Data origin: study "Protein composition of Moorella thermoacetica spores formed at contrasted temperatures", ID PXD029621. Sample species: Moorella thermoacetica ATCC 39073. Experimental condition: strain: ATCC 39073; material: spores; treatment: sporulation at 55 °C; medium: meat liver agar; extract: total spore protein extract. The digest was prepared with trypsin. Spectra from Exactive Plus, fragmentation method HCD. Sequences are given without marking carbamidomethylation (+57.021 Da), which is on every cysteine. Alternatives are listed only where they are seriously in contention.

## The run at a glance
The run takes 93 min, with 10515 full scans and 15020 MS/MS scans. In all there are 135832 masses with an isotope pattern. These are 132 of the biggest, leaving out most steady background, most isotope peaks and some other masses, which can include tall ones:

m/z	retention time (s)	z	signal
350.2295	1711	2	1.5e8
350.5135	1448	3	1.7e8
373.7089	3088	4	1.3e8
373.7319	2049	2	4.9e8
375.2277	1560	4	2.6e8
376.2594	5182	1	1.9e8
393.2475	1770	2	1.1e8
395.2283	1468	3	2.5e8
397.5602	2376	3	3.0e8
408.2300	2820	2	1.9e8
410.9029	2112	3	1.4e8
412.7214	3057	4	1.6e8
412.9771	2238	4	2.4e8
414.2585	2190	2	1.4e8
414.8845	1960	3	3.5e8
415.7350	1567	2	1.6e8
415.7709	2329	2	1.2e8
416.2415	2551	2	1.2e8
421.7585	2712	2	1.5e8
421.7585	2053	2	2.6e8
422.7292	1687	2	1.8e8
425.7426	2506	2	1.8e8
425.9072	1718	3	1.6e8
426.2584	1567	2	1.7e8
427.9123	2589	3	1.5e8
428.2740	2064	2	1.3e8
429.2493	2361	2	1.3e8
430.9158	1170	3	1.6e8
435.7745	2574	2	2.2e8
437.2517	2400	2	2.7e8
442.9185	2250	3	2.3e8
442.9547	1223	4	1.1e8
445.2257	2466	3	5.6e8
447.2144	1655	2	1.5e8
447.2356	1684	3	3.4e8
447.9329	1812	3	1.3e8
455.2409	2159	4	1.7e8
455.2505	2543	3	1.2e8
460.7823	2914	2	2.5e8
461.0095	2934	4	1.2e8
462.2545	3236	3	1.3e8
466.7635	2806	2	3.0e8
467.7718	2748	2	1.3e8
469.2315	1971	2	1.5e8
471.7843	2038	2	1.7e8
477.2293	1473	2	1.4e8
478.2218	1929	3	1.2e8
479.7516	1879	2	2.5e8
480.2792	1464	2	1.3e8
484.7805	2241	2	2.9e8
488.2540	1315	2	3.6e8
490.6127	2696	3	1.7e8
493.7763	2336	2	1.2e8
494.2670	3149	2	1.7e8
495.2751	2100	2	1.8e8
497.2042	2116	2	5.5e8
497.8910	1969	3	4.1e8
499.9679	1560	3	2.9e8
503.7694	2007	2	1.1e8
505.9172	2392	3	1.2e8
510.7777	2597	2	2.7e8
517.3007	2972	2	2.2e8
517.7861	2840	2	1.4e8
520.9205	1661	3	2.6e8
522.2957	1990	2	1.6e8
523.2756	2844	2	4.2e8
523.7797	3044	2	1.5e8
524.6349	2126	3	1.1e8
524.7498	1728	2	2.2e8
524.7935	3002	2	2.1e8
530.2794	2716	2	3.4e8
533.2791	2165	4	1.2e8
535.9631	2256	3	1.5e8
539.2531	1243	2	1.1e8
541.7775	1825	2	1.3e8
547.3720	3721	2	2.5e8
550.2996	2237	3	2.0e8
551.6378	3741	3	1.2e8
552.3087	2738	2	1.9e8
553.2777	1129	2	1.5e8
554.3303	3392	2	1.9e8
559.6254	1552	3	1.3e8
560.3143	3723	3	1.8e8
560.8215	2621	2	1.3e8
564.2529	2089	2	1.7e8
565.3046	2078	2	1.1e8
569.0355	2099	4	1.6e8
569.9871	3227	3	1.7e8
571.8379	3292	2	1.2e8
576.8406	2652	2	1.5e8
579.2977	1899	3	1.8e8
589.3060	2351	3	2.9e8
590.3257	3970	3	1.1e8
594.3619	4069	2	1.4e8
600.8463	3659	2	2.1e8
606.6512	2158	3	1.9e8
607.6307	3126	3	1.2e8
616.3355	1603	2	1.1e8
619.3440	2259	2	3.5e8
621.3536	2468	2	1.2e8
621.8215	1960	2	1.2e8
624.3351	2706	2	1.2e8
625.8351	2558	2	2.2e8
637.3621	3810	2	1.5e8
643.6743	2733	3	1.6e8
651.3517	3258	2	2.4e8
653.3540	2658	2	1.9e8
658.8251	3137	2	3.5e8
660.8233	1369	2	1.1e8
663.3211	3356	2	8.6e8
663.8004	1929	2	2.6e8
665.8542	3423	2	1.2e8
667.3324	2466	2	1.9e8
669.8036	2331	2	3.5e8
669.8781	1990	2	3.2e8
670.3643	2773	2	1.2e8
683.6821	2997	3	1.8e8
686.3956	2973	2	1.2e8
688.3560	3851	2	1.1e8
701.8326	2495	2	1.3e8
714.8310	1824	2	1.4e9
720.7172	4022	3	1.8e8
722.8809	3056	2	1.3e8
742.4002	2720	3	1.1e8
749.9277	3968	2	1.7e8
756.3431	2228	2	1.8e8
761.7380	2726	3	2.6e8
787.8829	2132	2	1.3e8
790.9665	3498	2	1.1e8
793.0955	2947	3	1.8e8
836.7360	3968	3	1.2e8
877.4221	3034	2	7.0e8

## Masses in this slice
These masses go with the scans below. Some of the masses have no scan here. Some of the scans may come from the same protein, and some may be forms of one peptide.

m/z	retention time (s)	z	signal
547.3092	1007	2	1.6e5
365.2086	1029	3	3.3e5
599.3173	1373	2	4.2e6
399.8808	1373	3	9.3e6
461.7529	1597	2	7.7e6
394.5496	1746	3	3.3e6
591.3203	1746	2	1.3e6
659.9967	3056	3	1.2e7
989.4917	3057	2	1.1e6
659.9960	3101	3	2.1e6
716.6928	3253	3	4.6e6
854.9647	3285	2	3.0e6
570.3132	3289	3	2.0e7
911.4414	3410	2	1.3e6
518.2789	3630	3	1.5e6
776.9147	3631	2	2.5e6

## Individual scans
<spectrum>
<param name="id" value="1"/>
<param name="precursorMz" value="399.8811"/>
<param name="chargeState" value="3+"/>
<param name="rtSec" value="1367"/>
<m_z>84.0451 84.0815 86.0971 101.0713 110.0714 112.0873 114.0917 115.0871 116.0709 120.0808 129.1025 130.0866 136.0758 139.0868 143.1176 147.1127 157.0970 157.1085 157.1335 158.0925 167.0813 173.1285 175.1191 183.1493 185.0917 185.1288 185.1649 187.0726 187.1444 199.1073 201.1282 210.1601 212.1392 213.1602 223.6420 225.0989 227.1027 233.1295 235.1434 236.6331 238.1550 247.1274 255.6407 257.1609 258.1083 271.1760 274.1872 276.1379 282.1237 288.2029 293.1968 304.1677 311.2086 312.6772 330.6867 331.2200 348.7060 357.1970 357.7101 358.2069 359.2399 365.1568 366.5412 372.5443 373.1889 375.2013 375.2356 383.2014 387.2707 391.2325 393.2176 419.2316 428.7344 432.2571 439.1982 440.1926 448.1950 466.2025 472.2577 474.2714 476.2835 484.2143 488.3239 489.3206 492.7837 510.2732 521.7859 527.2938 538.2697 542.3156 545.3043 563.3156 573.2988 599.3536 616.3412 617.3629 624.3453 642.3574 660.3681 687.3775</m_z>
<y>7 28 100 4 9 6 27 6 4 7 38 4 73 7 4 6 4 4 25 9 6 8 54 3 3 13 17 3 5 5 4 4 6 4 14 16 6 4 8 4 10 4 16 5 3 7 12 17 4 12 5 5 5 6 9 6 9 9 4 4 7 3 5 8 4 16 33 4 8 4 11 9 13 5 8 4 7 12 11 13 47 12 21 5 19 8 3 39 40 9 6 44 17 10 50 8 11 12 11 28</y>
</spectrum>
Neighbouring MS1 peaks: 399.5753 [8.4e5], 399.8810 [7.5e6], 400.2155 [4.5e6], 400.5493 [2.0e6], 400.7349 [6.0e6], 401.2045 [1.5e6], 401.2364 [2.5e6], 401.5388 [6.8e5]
Interpretation: M(ox)KVYPSTSIR
How sure: 0.99
Labelled peaks: 86.0971 Imm-L/I; 136.0758 Imm-Y; 175.1191 y1; 476.2835 y4; 563.3156 y5; 538.2697 b4; 375.2356 y3; 84.0815 Imm-K-NH3; 276.1379 b2; 474.2714 b4-CH4SO; 642.3574 y6-H2O; 288.2029 y2; 660.3681 y6; 158.0925 y1-NH3; 357.1970 b3-H2O; 330.6867 y6(2+); 510.2732 a4; 271.1760 y2-NH3; 545.3043 y5-H2O; 112.0873 Imm-R-NH3; 212.1392 b2-CH4SO; 311.2086 b3-CH4SO; 358.2069 y3-NH3; 391.2325 internal KVY; 157.1085 y1-H2O

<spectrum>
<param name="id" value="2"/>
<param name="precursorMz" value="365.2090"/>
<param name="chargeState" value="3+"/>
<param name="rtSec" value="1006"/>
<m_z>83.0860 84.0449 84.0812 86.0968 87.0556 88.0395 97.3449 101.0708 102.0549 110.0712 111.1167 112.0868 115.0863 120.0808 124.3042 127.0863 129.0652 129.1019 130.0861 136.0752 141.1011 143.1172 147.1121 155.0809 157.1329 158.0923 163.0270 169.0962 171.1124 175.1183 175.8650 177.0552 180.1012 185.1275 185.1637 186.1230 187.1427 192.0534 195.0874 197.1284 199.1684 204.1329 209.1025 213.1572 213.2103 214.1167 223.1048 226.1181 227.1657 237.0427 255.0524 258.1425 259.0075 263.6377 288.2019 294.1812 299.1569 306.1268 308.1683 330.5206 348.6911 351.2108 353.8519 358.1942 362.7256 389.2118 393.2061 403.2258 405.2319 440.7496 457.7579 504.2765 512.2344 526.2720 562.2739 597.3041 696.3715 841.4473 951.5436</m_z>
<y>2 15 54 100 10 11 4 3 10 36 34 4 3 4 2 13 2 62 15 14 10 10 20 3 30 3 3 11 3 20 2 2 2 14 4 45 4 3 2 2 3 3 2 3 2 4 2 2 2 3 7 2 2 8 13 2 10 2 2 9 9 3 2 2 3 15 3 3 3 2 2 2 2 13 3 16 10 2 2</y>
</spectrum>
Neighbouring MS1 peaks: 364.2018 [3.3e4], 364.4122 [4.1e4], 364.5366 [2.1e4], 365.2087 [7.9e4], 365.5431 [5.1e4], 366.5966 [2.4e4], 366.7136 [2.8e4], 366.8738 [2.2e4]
Interpretation: NVAIVAHGGAGK
How sure: 0.99
Labelled peaks: 86.0968 Imm-L/I; 129.1019 y1-H2O; 84.0812 Imm-K-NH3; 186.1230 a2; 110.0712 Imm-H; 157.1329 internal AI-CO; 147.1121 y1; 597.3041 y7; 389.2118 y5; 130.0861 y1-NH3; 185.1275 internal AI; 526.2720 y6; 696.3715 y8; 299.1569 y7(2+); 87.0556 a1; 143.1172 internal VA-CO; 348.6911 y8(2+); 263.6377 y6(2+); 185.1637 internal IV-CO; 214.1167 b2; 101.0708 internal GA-CO; 171.1124 internal VA; 213.1572 internal IV; 405.2319 y9(2+); 204.1329 y2; 129.0652 internal GA; 258.1425 y3-NH3; 209.1025 internal AH; 440.7496 y10(2+); 195.0874 internal HG; 308.1683 internal VAH

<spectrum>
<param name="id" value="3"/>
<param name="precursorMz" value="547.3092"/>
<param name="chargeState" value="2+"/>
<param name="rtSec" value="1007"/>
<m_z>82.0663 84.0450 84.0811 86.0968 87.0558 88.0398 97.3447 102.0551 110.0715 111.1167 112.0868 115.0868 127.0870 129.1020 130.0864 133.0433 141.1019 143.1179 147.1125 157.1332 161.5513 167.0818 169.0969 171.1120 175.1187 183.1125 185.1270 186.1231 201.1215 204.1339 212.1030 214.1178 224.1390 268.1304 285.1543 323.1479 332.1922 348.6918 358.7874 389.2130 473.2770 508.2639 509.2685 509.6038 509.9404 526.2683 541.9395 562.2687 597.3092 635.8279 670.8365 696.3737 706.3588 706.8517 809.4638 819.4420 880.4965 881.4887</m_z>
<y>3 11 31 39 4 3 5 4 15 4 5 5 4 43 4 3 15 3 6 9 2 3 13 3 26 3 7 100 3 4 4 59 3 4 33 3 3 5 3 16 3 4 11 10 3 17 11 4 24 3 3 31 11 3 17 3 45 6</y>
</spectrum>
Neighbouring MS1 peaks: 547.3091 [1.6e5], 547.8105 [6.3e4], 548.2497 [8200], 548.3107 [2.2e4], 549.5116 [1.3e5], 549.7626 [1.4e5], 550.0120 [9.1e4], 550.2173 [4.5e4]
Same neutral mass as scan 2, at another charge and at about the same time. Recurring here: that scan's b2, y1, y2, y5, y6, y7, y8 and y8(2+).
Interpretation: NVAIVAHGGAGK
How sure: 0.99
Labelled peaks: 186.1231 a2; 214.1178 b2; 880.4965 y10; 129.1020 y1-H2O; 86.0968 Imm-L/I; 285.1543 b3; 696.3737 y8; 84.0811 Imm-K-NH3; 597.3092 y7; 809.4638 y9; 526.2683 y6; 389.2130 y5; 110.0715 Imm-H; 157.1332 internal AI-CO; 185.1270 internal AI; 147.1125 y1; 348.6918 y8(2+); 87.0558 a1; 130.0864 y1-NH3; 268.1304 b3-NH3; 204.1339 y2; 332.1922 y4; 323.1479 internal AHGG; 819.4420 b9; 143.1179 internal VA-CO; 171.1120 internal VA

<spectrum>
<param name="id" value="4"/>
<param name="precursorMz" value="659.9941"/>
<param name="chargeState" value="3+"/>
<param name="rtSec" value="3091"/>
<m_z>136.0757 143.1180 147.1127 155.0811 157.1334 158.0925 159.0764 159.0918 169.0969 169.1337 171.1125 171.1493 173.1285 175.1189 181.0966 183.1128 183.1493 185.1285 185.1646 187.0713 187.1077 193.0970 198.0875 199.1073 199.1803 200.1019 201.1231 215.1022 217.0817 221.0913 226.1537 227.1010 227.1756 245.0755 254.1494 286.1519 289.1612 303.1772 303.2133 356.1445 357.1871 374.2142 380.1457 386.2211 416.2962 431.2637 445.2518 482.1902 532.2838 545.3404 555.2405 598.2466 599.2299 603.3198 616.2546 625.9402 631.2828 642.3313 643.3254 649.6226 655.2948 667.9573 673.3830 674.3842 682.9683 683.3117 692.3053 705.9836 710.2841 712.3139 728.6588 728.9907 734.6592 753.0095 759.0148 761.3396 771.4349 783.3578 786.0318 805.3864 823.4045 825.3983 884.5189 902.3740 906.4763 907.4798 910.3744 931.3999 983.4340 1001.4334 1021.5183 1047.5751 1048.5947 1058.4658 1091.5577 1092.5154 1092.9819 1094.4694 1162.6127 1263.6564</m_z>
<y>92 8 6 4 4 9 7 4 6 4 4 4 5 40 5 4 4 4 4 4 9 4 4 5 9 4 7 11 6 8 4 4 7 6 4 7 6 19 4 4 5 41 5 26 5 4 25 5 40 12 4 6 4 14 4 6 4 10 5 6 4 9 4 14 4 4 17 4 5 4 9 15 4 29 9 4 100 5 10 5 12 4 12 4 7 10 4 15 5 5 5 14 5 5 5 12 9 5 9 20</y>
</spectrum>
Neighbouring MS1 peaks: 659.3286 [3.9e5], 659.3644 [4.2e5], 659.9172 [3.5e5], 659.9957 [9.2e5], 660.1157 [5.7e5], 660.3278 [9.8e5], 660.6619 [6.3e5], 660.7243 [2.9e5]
Interpretation: VDEGNTVTDYLPEEIKR
How sure: 0.99
Labelled peaks: 771.4349 y6; 136.0757 Imm-Y; 175.1189 y1; 386.2211 y6(2+); 1263.6564 y10; 931.3999 b9; 1047.5751 y8; 674.3842 y5; 545.3404 y4; 884.5189 y7; 215.1022 b2; 187.1077 a2; 1162.6127 y9; 158.0925 y1-NH3; 159.0764 internal EG-CO; 201.1231 internal TV; 598.2466 b6-H2O; 217.0817 internal TD; 245.0755 internal DE; 416.2962 y3; 173.1285 internal TV-CO; 380.1457 internal TDY; 199.1073 internal PE-CO; 1094.4694 b10; 183.1128 internal TV-H2O; 227.1010 internal PE; 356.1445 internal PEE; 599.2299 b6-NH3; 616.2546 b6; 303.2133 y2; 187.0713 internal EG

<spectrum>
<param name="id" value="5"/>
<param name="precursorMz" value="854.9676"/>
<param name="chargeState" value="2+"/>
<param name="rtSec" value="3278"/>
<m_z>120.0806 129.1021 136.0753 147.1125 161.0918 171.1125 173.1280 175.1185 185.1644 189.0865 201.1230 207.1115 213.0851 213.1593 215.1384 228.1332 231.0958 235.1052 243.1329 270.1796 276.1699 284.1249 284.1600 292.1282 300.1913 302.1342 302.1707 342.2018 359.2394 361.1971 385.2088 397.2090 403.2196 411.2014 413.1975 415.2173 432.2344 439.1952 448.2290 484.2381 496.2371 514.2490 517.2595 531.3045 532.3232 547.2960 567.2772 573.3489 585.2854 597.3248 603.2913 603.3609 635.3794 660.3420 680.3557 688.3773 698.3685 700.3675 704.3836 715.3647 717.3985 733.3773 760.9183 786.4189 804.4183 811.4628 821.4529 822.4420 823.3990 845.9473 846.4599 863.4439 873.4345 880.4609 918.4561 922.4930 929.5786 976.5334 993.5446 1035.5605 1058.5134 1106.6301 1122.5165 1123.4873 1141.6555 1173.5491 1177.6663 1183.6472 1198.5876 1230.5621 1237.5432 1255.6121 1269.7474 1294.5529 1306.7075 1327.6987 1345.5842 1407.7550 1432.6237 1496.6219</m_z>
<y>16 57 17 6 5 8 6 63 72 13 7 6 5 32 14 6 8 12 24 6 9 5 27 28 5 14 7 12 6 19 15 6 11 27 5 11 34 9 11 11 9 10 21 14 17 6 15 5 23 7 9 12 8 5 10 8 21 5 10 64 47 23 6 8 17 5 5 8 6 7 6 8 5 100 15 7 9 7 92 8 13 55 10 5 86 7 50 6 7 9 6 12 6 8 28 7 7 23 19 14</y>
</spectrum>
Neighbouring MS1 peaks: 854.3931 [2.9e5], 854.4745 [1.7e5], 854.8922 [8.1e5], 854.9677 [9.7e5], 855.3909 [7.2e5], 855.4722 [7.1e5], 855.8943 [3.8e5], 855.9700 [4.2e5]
Interpretation: TSLTEALLYNAGATKR
How sure: 0.99
Labelled peaks: 880.4609 y8; 993.5446 y9; 175.1185 y1; 1106.6301 y10; 1177.6663 y11; 717.3985 y7; 1306.7075 y12; 284.1600 b3-H2O; 585.2854 b6-H2O; 1407.7550 y13; 698.3685 b7-H2O; 532.3232 y5; 136.0753 Imm-Y; 385.2088 b4-H2O; 302.1342 internal TEA; 215.1384 internal LT; 189.0865 b2; 603.3609 y6; 415.2173 internal LTEA; 403.2196 b4; 514.2490 b5-H2O; 704.3836 y13(2+); 603.2913 b6; 231.0958 internal TE; 302.1707 b3; 201.1230 internal SL; 173.1280 internal SL-CO; 760.9183 y14(2+); 700.3675 y7-NH3; 213.0851 internal TE-H2O; 161.0918 a2; 284.1249 internal TEA-H2O

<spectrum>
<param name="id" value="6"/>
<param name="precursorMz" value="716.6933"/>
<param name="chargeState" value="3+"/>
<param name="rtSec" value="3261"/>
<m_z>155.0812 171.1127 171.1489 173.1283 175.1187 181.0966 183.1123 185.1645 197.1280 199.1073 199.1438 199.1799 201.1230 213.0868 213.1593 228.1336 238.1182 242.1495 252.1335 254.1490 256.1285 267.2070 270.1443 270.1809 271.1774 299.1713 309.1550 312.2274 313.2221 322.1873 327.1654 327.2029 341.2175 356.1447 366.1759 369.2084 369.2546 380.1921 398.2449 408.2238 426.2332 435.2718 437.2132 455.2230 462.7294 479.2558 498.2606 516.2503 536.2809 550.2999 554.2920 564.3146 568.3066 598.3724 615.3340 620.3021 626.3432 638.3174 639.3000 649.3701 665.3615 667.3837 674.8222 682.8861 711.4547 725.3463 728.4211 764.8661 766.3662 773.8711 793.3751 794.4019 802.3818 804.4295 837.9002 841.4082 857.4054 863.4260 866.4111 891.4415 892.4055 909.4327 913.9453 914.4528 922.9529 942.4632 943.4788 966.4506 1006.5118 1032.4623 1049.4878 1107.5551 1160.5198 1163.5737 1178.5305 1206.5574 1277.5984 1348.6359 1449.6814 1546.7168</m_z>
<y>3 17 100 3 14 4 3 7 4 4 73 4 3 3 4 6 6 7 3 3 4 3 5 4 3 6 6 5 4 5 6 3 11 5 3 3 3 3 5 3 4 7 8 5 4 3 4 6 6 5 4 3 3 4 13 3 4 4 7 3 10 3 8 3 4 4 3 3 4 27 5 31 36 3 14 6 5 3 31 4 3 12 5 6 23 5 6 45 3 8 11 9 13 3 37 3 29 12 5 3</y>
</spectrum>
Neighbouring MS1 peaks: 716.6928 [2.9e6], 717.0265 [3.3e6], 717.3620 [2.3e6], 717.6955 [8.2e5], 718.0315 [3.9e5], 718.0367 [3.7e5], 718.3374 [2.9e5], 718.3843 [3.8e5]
Interpretation: LGRVDEGNTVTDYLPEEIK
How sure: 0.55
Labelled peaks: 171.1127 b2; 615.3340 y5; 1107.5551 y9; 327.1654 b6-NH3(2+); 841.4082 b8; 942.4632 b9; 462.7294 b9-H2O(2+); 1006.5118 y8; 728.4211 y6; 620.3021 b12-H2O(2+)

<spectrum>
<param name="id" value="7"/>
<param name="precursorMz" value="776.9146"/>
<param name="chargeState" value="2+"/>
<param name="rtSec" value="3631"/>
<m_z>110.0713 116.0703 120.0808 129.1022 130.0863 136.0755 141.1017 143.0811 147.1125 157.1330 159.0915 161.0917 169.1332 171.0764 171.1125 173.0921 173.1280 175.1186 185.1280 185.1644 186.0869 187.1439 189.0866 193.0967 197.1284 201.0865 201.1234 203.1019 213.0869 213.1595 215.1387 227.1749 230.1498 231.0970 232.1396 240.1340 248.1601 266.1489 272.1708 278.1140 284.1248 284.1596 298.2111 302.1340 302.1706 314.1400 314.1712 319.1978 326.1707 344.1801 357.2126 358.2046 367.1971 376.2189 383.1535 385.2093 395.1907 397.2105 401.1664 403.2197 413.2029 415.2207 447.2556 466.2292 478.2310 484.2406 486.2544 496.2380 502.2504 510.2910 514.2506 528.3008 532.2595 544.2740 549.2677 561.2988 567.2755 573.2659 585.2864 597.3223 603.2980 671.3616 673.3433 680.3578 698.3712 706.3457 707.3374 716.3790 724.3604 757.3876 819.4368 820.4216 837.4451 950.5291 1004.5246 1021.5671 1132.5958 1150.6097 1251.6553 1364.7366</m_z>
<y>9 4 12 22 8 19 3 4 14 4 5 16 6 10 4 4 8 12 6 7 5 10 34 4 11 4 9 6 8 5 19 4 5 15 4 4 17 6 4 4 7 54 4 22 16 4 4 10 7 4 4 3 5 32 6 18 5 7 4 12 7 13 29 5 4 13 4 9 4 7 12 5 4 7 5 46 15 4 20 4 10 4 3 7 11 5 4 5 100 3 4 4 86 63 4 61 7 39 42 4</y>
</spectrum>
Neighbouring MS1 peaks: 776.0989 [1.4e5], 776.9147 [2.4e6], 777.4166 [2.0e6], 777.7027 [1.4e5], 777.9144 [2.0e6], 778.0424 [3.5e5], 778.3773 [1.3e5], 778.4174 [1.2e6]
Compared with scan 5, this peptide measures about 156.11 Da lighter. Recurring here: scan 5's b2, b3, b4 and b6. Shifted by that mass: that scan's y5 to 376.2189 (y4 here), y6 to 447.2556 (y5 here), y7 to 561.2988 (y6 here), y8 to 724.3604 (y7 here), y9 to 837.4451 (y8 here).
Interpretation: TSLTEALLYNAGATK
How sure: 0.99
Labelled peaks: 724.3604 y7; 837.4451 y8; 950.5291 y9; 1021.5671 y10; 284.1596 b3-H2O; 561.2988 y6; 1251.6553 y12; 1150.6097 y11; 189.0866 b2; 376.2189 y4; 447.2556 y5; 129.1022 y1-H2O; 302.1340 internal TEA; 585.2864 b6-H2O; 136.0755 Imm-Y; 215.1387 internal LT; 385.2093 b4-H2O; 248.1601 y2; 161.0917 a2; 302.1706 b3; 231.0970 internal TE; 147.1125 y1; 415.2207 internal LTEA; 403.2197 b4; 514.2506 b5-H2O; 197.1284 internal LT-H2O; 698.3712 b7-H2O; 171.0764 b2-H2O; 187.1439 internal LT-CO; 319.1978 y3; 603.2980 b6; 201.1234 internal SL; 173.1280 internal SL-CO; 213.0869 internal TE-H2O; 130.0863 y1-NH3; 1132.5958 y11-H2O; 544.2740 y6-NH3; 326.1707 internal LTE-H2O; 284.1248 internal TEA-H2O; 185.1280 internal AL; 203.1019 internal TE-CO; 706.3457 y7-H2O; 186.0869 internal NA; 716.3790 b7; 230.1498 y2-H2O; 201.0865 internal EA; 707.3374 y7-NH3; 1364.7366 y13; 278.1140 internal YN; 820.4216 y8-NH3; 157.1330 internal AL-CO; 298.2111 internal ALL; 344.1801 internal LTE; 532.2595 b5; 819.4368 y8-H2O; 314.1712 internal EAL; 173.0921 internal AT; 227.1749 internal LL; 358.2046 y4-H2O

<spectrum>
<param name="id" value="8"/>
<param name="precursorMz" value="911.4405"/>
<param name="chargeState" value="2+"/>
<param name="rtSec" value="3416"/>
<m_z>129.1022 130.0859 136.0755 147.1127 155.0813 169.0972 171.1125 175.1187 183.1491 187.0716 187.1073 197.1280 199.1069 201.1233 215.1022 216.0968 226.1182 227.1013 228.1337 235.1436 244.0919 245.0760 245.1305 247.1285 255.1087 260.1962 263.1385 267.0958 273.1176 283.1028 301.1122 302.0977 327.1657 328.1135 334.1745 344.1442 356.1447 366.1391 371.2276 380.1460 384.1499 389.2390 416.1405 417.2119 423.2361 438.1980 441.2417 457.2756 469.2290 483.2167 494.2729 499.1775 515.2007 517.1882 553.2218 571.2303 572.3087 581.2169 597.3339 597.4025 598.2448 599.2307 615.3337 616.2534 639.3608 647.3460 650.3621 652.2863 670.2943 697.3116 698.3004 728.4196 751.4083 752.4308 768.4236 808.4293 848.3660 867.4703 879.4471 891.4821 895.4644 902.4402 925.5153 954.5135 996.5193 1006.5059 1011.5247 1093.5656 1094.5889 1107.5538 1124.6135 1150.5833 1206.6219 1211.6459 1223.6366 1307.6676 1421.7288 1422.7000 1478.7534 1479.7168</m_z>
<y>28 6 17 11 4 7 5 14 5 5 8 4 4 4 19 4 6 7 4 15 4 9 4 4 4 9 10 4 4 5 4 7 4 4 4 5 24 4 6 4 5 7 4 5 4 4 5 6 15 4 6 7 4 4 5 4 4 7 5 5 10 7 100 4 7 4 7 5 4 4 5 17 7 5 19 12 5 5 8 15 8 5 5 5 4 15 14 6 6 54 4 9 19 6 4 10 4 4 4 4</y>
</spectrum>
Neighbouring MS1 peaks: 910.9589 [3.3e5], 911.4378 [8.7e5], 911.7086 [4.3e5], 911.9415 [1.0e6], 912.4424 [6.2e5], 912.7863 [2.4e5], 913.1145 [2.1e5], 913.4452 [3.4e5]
Relative to scan 4, this peptide measures about 156.09 Da lighter. Shared peaks include scan 4's b2 and b6. Shifted by that mass: scan 4's y3 to 260.1962 (y2 here), y4 to 389.2390 (y3 here), y6 to 615.3337 (y5 here), y7 to 728.4196 (y6 here), y8 to 891.4821 (y7 here).
Interpretation: VDEGNTVTDYLPEEIK
How sure: 0.99
Labelled peaks: 615.3337 y5; 1107.5538 y9; 129.1022 y1-H2O; 356.1447 internal PEE; 1206.6219 y10; 215.1022 b2; 136.0755 Imm-Y; 728.4196 y6; 469.2290 internal LPEE; 1006.5059 y8; 891.4821 y7; 147.1127 y1; 1307.6676 y11; 598.2448 b6-H2O; 260.1962 y2; 245.0760 internal DE; 187.1073 a2; 389.2390 y3; 599.2307 b6-NH3; 302.0977 internal DEG; 227.1013 internal PE; 371.2276 y3-H2O; 130.0859 y1-NH3; 283.1028 internal EGN-H2O; 698.3004 b7-NH3; 344.1442 b3; 187.0716 internal EG; 902.4402 parent-H2O(2+); 216.0968 internal NT; 201.1233 internal TV; 697.3116 b7-H2O; 380.1460 internal TDY; 301.1122 internal EGN; 199.1069 internal PE-CO; 416.1405 internal DEGN; 616.2534 b6; 273.1176 internal GNT; 255.1087 internal GNT-H2O

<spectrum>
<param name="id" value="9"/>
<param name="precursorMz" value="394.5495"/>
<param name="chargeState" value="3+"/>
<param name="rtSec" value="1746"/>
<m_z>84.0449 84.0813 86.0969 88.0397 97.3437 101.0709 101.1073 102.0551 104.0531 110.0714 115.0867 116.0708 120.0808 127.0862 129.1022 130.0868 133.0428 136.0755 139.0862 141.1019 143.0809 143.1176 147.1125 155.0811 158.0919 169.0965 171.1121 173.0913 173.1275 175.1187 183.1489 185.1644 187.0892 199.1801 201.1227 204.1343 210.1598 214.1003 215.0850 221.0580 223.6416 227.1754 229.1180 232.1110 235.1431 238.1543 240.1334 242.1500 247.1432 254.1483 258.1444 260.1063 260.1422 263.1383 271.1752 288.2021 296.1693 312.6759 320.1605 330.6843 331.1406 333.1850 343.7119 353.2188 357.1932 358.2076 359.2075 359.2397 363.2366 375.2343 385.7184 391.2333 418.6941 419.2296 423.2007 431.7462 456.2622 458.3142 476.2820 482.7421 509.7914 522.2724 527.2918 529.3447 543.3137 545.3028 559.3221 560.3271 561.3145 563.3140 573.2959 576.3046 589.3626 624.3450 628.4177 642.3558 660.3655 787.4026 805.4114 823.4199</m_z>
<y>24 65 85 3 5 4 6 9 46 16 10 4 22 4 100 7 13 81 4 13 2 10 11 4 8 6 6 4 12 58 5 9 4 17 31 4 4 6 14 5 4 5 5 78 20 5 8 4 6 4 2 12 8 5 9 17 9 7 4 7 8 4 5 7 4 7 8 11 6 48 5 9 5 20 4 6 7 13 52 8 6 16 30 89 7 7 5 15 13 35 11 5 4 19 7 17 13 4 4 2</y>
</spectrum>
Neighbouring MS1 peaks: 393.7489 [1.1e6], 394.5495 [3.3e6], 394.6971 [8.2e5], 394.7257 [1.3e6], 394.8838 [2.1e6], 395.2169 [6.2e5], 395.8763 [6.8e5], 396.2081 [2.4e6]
Relative to scan 1, this peptide measures about 15.99 Da lighter. Shared peaks include that scan's y1, y2, y3, y4, y5, y6 and y6(2+). Shifted by that mass: that scan's b2 to 260.1422, b4 to 522.2724.
Interpretation: MKVYPSTSIR
How sure: 0.99
Labelled peaks: 86.0969 Imm-L/I; 136.0755 Imm-Y; 84.0813 Imm-K-NH3; 175.1187 y1; 476.2820 y4; 375.2343 y3; 104.0531 Imm-M; 563.3140 y5; 288.2021 y2; 642.3558 y6-H2O; 522.2724 b4; 660.3655 y6; 391.2333 internal KVY; 271.1752 y2-NH3; 260.1422 b2; 158.0919 y1-NH3; 359.2075 b3; 358.2076 y3-NH3; 545.3028 y5-H2O; 330.6843 y6(2+); 101.1073 Imm-K; 805.4114 y7-H2O; 823.4199 y7

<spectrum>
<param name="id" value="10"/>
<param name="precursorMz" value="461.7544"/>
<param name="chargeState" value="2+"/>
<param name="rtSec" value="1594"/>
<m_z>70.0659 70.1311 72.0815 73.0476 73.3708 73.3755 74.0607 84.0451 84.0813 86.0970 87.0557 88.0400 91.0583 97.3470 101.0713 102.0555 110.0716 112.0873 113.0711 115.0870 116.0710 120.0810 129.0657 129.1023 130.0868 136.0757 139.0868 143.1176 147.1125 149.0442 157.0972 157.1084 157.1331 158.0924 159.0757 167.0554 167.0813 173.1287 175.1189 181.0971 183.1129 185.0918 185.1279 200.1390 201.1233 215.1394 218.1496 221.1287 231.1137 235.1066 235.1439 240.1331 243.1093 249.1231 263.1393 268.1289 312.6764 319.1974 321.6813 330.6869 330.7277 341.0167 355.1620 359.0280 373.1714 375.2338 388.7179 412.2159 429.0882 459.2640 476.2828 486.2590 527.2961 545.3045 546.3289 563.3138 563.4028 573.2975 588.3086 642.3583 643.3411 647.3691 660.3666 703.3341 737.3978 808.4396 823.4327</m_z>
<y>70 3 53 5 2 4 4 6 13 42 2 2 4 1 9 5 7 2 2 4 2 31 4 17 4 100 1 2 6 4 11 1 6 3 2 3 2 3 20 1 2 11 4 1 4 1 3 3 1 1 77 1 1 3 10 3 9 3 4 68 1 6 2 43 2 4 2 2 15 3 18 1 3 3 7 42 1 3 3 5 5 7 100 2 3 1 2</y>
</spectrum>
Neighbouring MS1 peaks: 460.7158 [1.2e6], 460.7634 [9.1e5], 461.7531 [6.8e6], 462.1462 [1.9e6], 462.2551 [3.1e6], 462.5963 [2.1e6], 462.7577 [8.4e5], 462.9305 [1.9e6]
Against scan 9, this peptide measures about 259.13 Da lighter. Shared peaks include that scan's y1, y3, y4, y5, y6, y6(2+) and y7. Moved by the same mass: scan 9's b4 to 263.1393 (b2 here).
Interpretation: VYPSTSIR
How sure: 0.99
Labelled peaks: 660.3666 y6; 136.0757 Imm-Y; 235.1439 a2; 70.0659 Imm-P; 330.6869 y6(2+); 72.0815 Imm-V; 563.3138 y5; 86.0970 Imm-L/I; 175.1189 y1; 476.2828 y4; 185.0918 internal PS; 157.0972 internal PS-CO; 263.1393 b2; 643.3411 y6-NH3; 642.3583 y6-H2O; 74.0607 Imm-T; 321.6813 y6-H2O(2+); 375.2338 y3; 201.1233 internal SI; 173.1287 internal SI-CO; 158.0924 y1-NH3; 545.3045 y5-H2O; 167.0813 internal PS-H2O; 112.0873 Imm-R-NH3; 412.2159 y7(2+); 373.1714 internal PSTS; 183.1129 internal SI-H2O; 823.4327 y7; 157.1084 y1-H2O; 486.2590 internal PSTSI

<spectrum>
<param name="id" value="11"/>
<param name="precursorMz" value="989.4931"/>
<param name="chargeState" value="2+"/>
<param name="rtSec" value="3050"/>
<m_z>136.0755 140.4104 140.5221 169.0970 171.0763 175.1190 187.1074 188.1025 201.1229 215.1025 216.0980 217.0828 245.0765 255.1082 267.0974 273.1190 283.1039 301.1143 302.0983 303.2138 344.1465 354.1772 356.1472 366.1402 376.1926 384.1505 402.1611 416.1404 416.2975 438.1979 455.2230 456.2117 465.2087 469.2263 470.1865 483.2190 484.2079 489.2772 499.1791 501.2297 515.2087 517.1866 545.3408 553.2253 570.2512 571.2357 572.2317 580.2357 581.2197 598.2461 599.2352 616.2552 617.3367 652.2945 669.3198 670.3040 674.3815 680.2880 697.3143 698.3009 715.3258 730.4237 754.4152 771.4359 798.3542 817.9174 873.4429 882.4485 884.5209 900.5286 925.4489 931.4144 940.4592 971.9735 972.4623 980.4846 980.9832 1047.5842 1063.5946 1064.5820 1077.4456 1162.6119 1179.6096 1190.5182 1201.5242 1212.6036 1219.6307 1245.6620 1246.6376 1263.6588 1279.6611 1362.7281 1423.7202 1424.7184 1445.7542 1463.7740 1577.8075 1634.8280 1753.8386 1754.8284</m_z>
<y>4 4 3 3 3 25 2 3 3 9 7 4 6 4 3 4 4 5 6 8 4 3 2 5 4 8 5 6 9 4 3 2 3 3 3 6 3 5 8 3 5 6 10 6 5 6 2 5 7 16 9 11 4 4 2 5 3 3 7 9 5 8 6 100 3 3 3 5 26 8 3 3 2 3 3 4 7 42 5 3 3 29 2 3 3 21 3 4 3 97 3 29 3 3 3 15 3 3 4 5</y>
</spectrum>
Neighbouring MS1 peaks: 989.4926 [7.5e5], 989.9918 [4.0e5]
The same neutral mass as scan 4, in a different charge state. The peaks in common include that scan's y3, y4, y5, y6, y7, y8, y9 and y10.
Interpretation: VDEGNTVTDYLPEEIKR
How sure: 0.99
Labelled peaks: 771.4359 y6; 1263.6588 y10; 1047.5842 y8; 1162.6119 y9; 1362.7281 y11; 884.5209 y7; 175.1190 y1; 598.2461 b6-H2O; 1463.7740 y12; 616.2552 b6; 545.3408 y4; 416.2975 y3; 215.1025 b2; 698.3009 b7-NH3; 599.2352 b6-NH3; 303.2138 y2; 216.0980 internal NT; 697.3143 b7-H2O; 980.9832 parent-NH3(2+); 754.4152 y6-NH3; 245.0765 internal DE; 416.1404 internal DEGN; 302.0983 internal DEG; 715.3258 b7; 515.2087 b5; 882.4485 y15(2+); 301.1143 internal EGN; 402.1611 internal EGNT; 273.1190 internal GNT; 283.1039 internal EGN-H2O; 344.1465 b3; 980.4846 parent-H2O(2+); 255.1082 internal GNT-H2O; 217.0828 internal TD; 136.0755 Imm-Y; 1077.4456 b10-NH3; 1577.8075 y13; 1246.6376 y10-NH3; 674.3815 y5; 1190.5182 b11-NH3; 1634.8280 y14; 188.1025 internal NT-CO; 469.2263 internal LPEE; 873.4429 y15-H2O(2+); 201.1229 internal TV; 1445.7542 y12-H2O; 817.9174 y14(2+); 356.1472 internal PEE; 187.1074 a2

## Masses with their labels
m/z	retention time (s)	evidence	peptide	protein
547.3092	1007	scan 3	NVAIVAHGGAGK	Elongation factor G (Q2RJD3)
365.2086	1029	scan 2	NVAIVAHGGAGK	Elongation factor G (Q2RJD3)
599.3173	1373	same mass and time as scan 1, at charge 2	M(ox)KVYPSTSIR	Elongation factor G (Q2RJD3)
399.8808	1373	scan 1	M(ox)KVYPSTSIR	Elongation factor G (Q2RJD3)
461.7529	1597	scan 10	VYPSTSIR	Elongation factor G (Q2RJD3)
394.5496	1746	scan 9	MKVYPSTSIR	Elongation factor G (Q2RJD3)
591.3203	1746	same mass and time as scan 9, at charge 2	MKVYPSTSIR	Elongation factor G (Q2RJD3)
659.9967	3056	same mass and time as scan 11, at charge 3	VDEGNTVTDYLPEEIKR	Elongation factor G (Q2RJD3)
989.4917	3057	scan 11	VDEGNTVTDYLPEEIKR	Elongation factor G (Q2RJD3)
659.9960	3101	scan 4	VDEGNTVTDYLPEEIKR	Elongation factor G (Q2RJD3)
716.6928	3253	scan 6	LGRVDEGNTVTDYLPEEIK (uncertain)	Elongation factor G (Q2RJD3), if the peptide is right
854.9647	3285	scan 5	TSLTEALLYNAGATKR	Elongation factor G (Q2RJD3)
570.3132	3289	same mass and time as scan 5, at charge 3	TSLTEALLYNAGATKR	Elongation factor G (Q2RJD3)
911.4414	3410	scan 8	VDEGNTVTDYLPEEIK	Elongation factor G (Q2RJD3)
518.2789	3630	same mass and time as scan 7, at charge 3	TSLTEALLYNAGATK	Elongation factor G (Q2RJD3)
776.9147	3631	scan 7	TSLTEALLYNAGATK	Elongation factor G (Q2RJD3)

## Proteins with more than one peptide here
- Scans 1, 2, 3, 4, 5, 7, 8, 9, 10 and 11: 7 peptides of Elongation factor G (Moth_1142, Q2RJD3). These scans cover residues 1-38 and 42-58 of its 680 residues. Scan 6 may belong here too.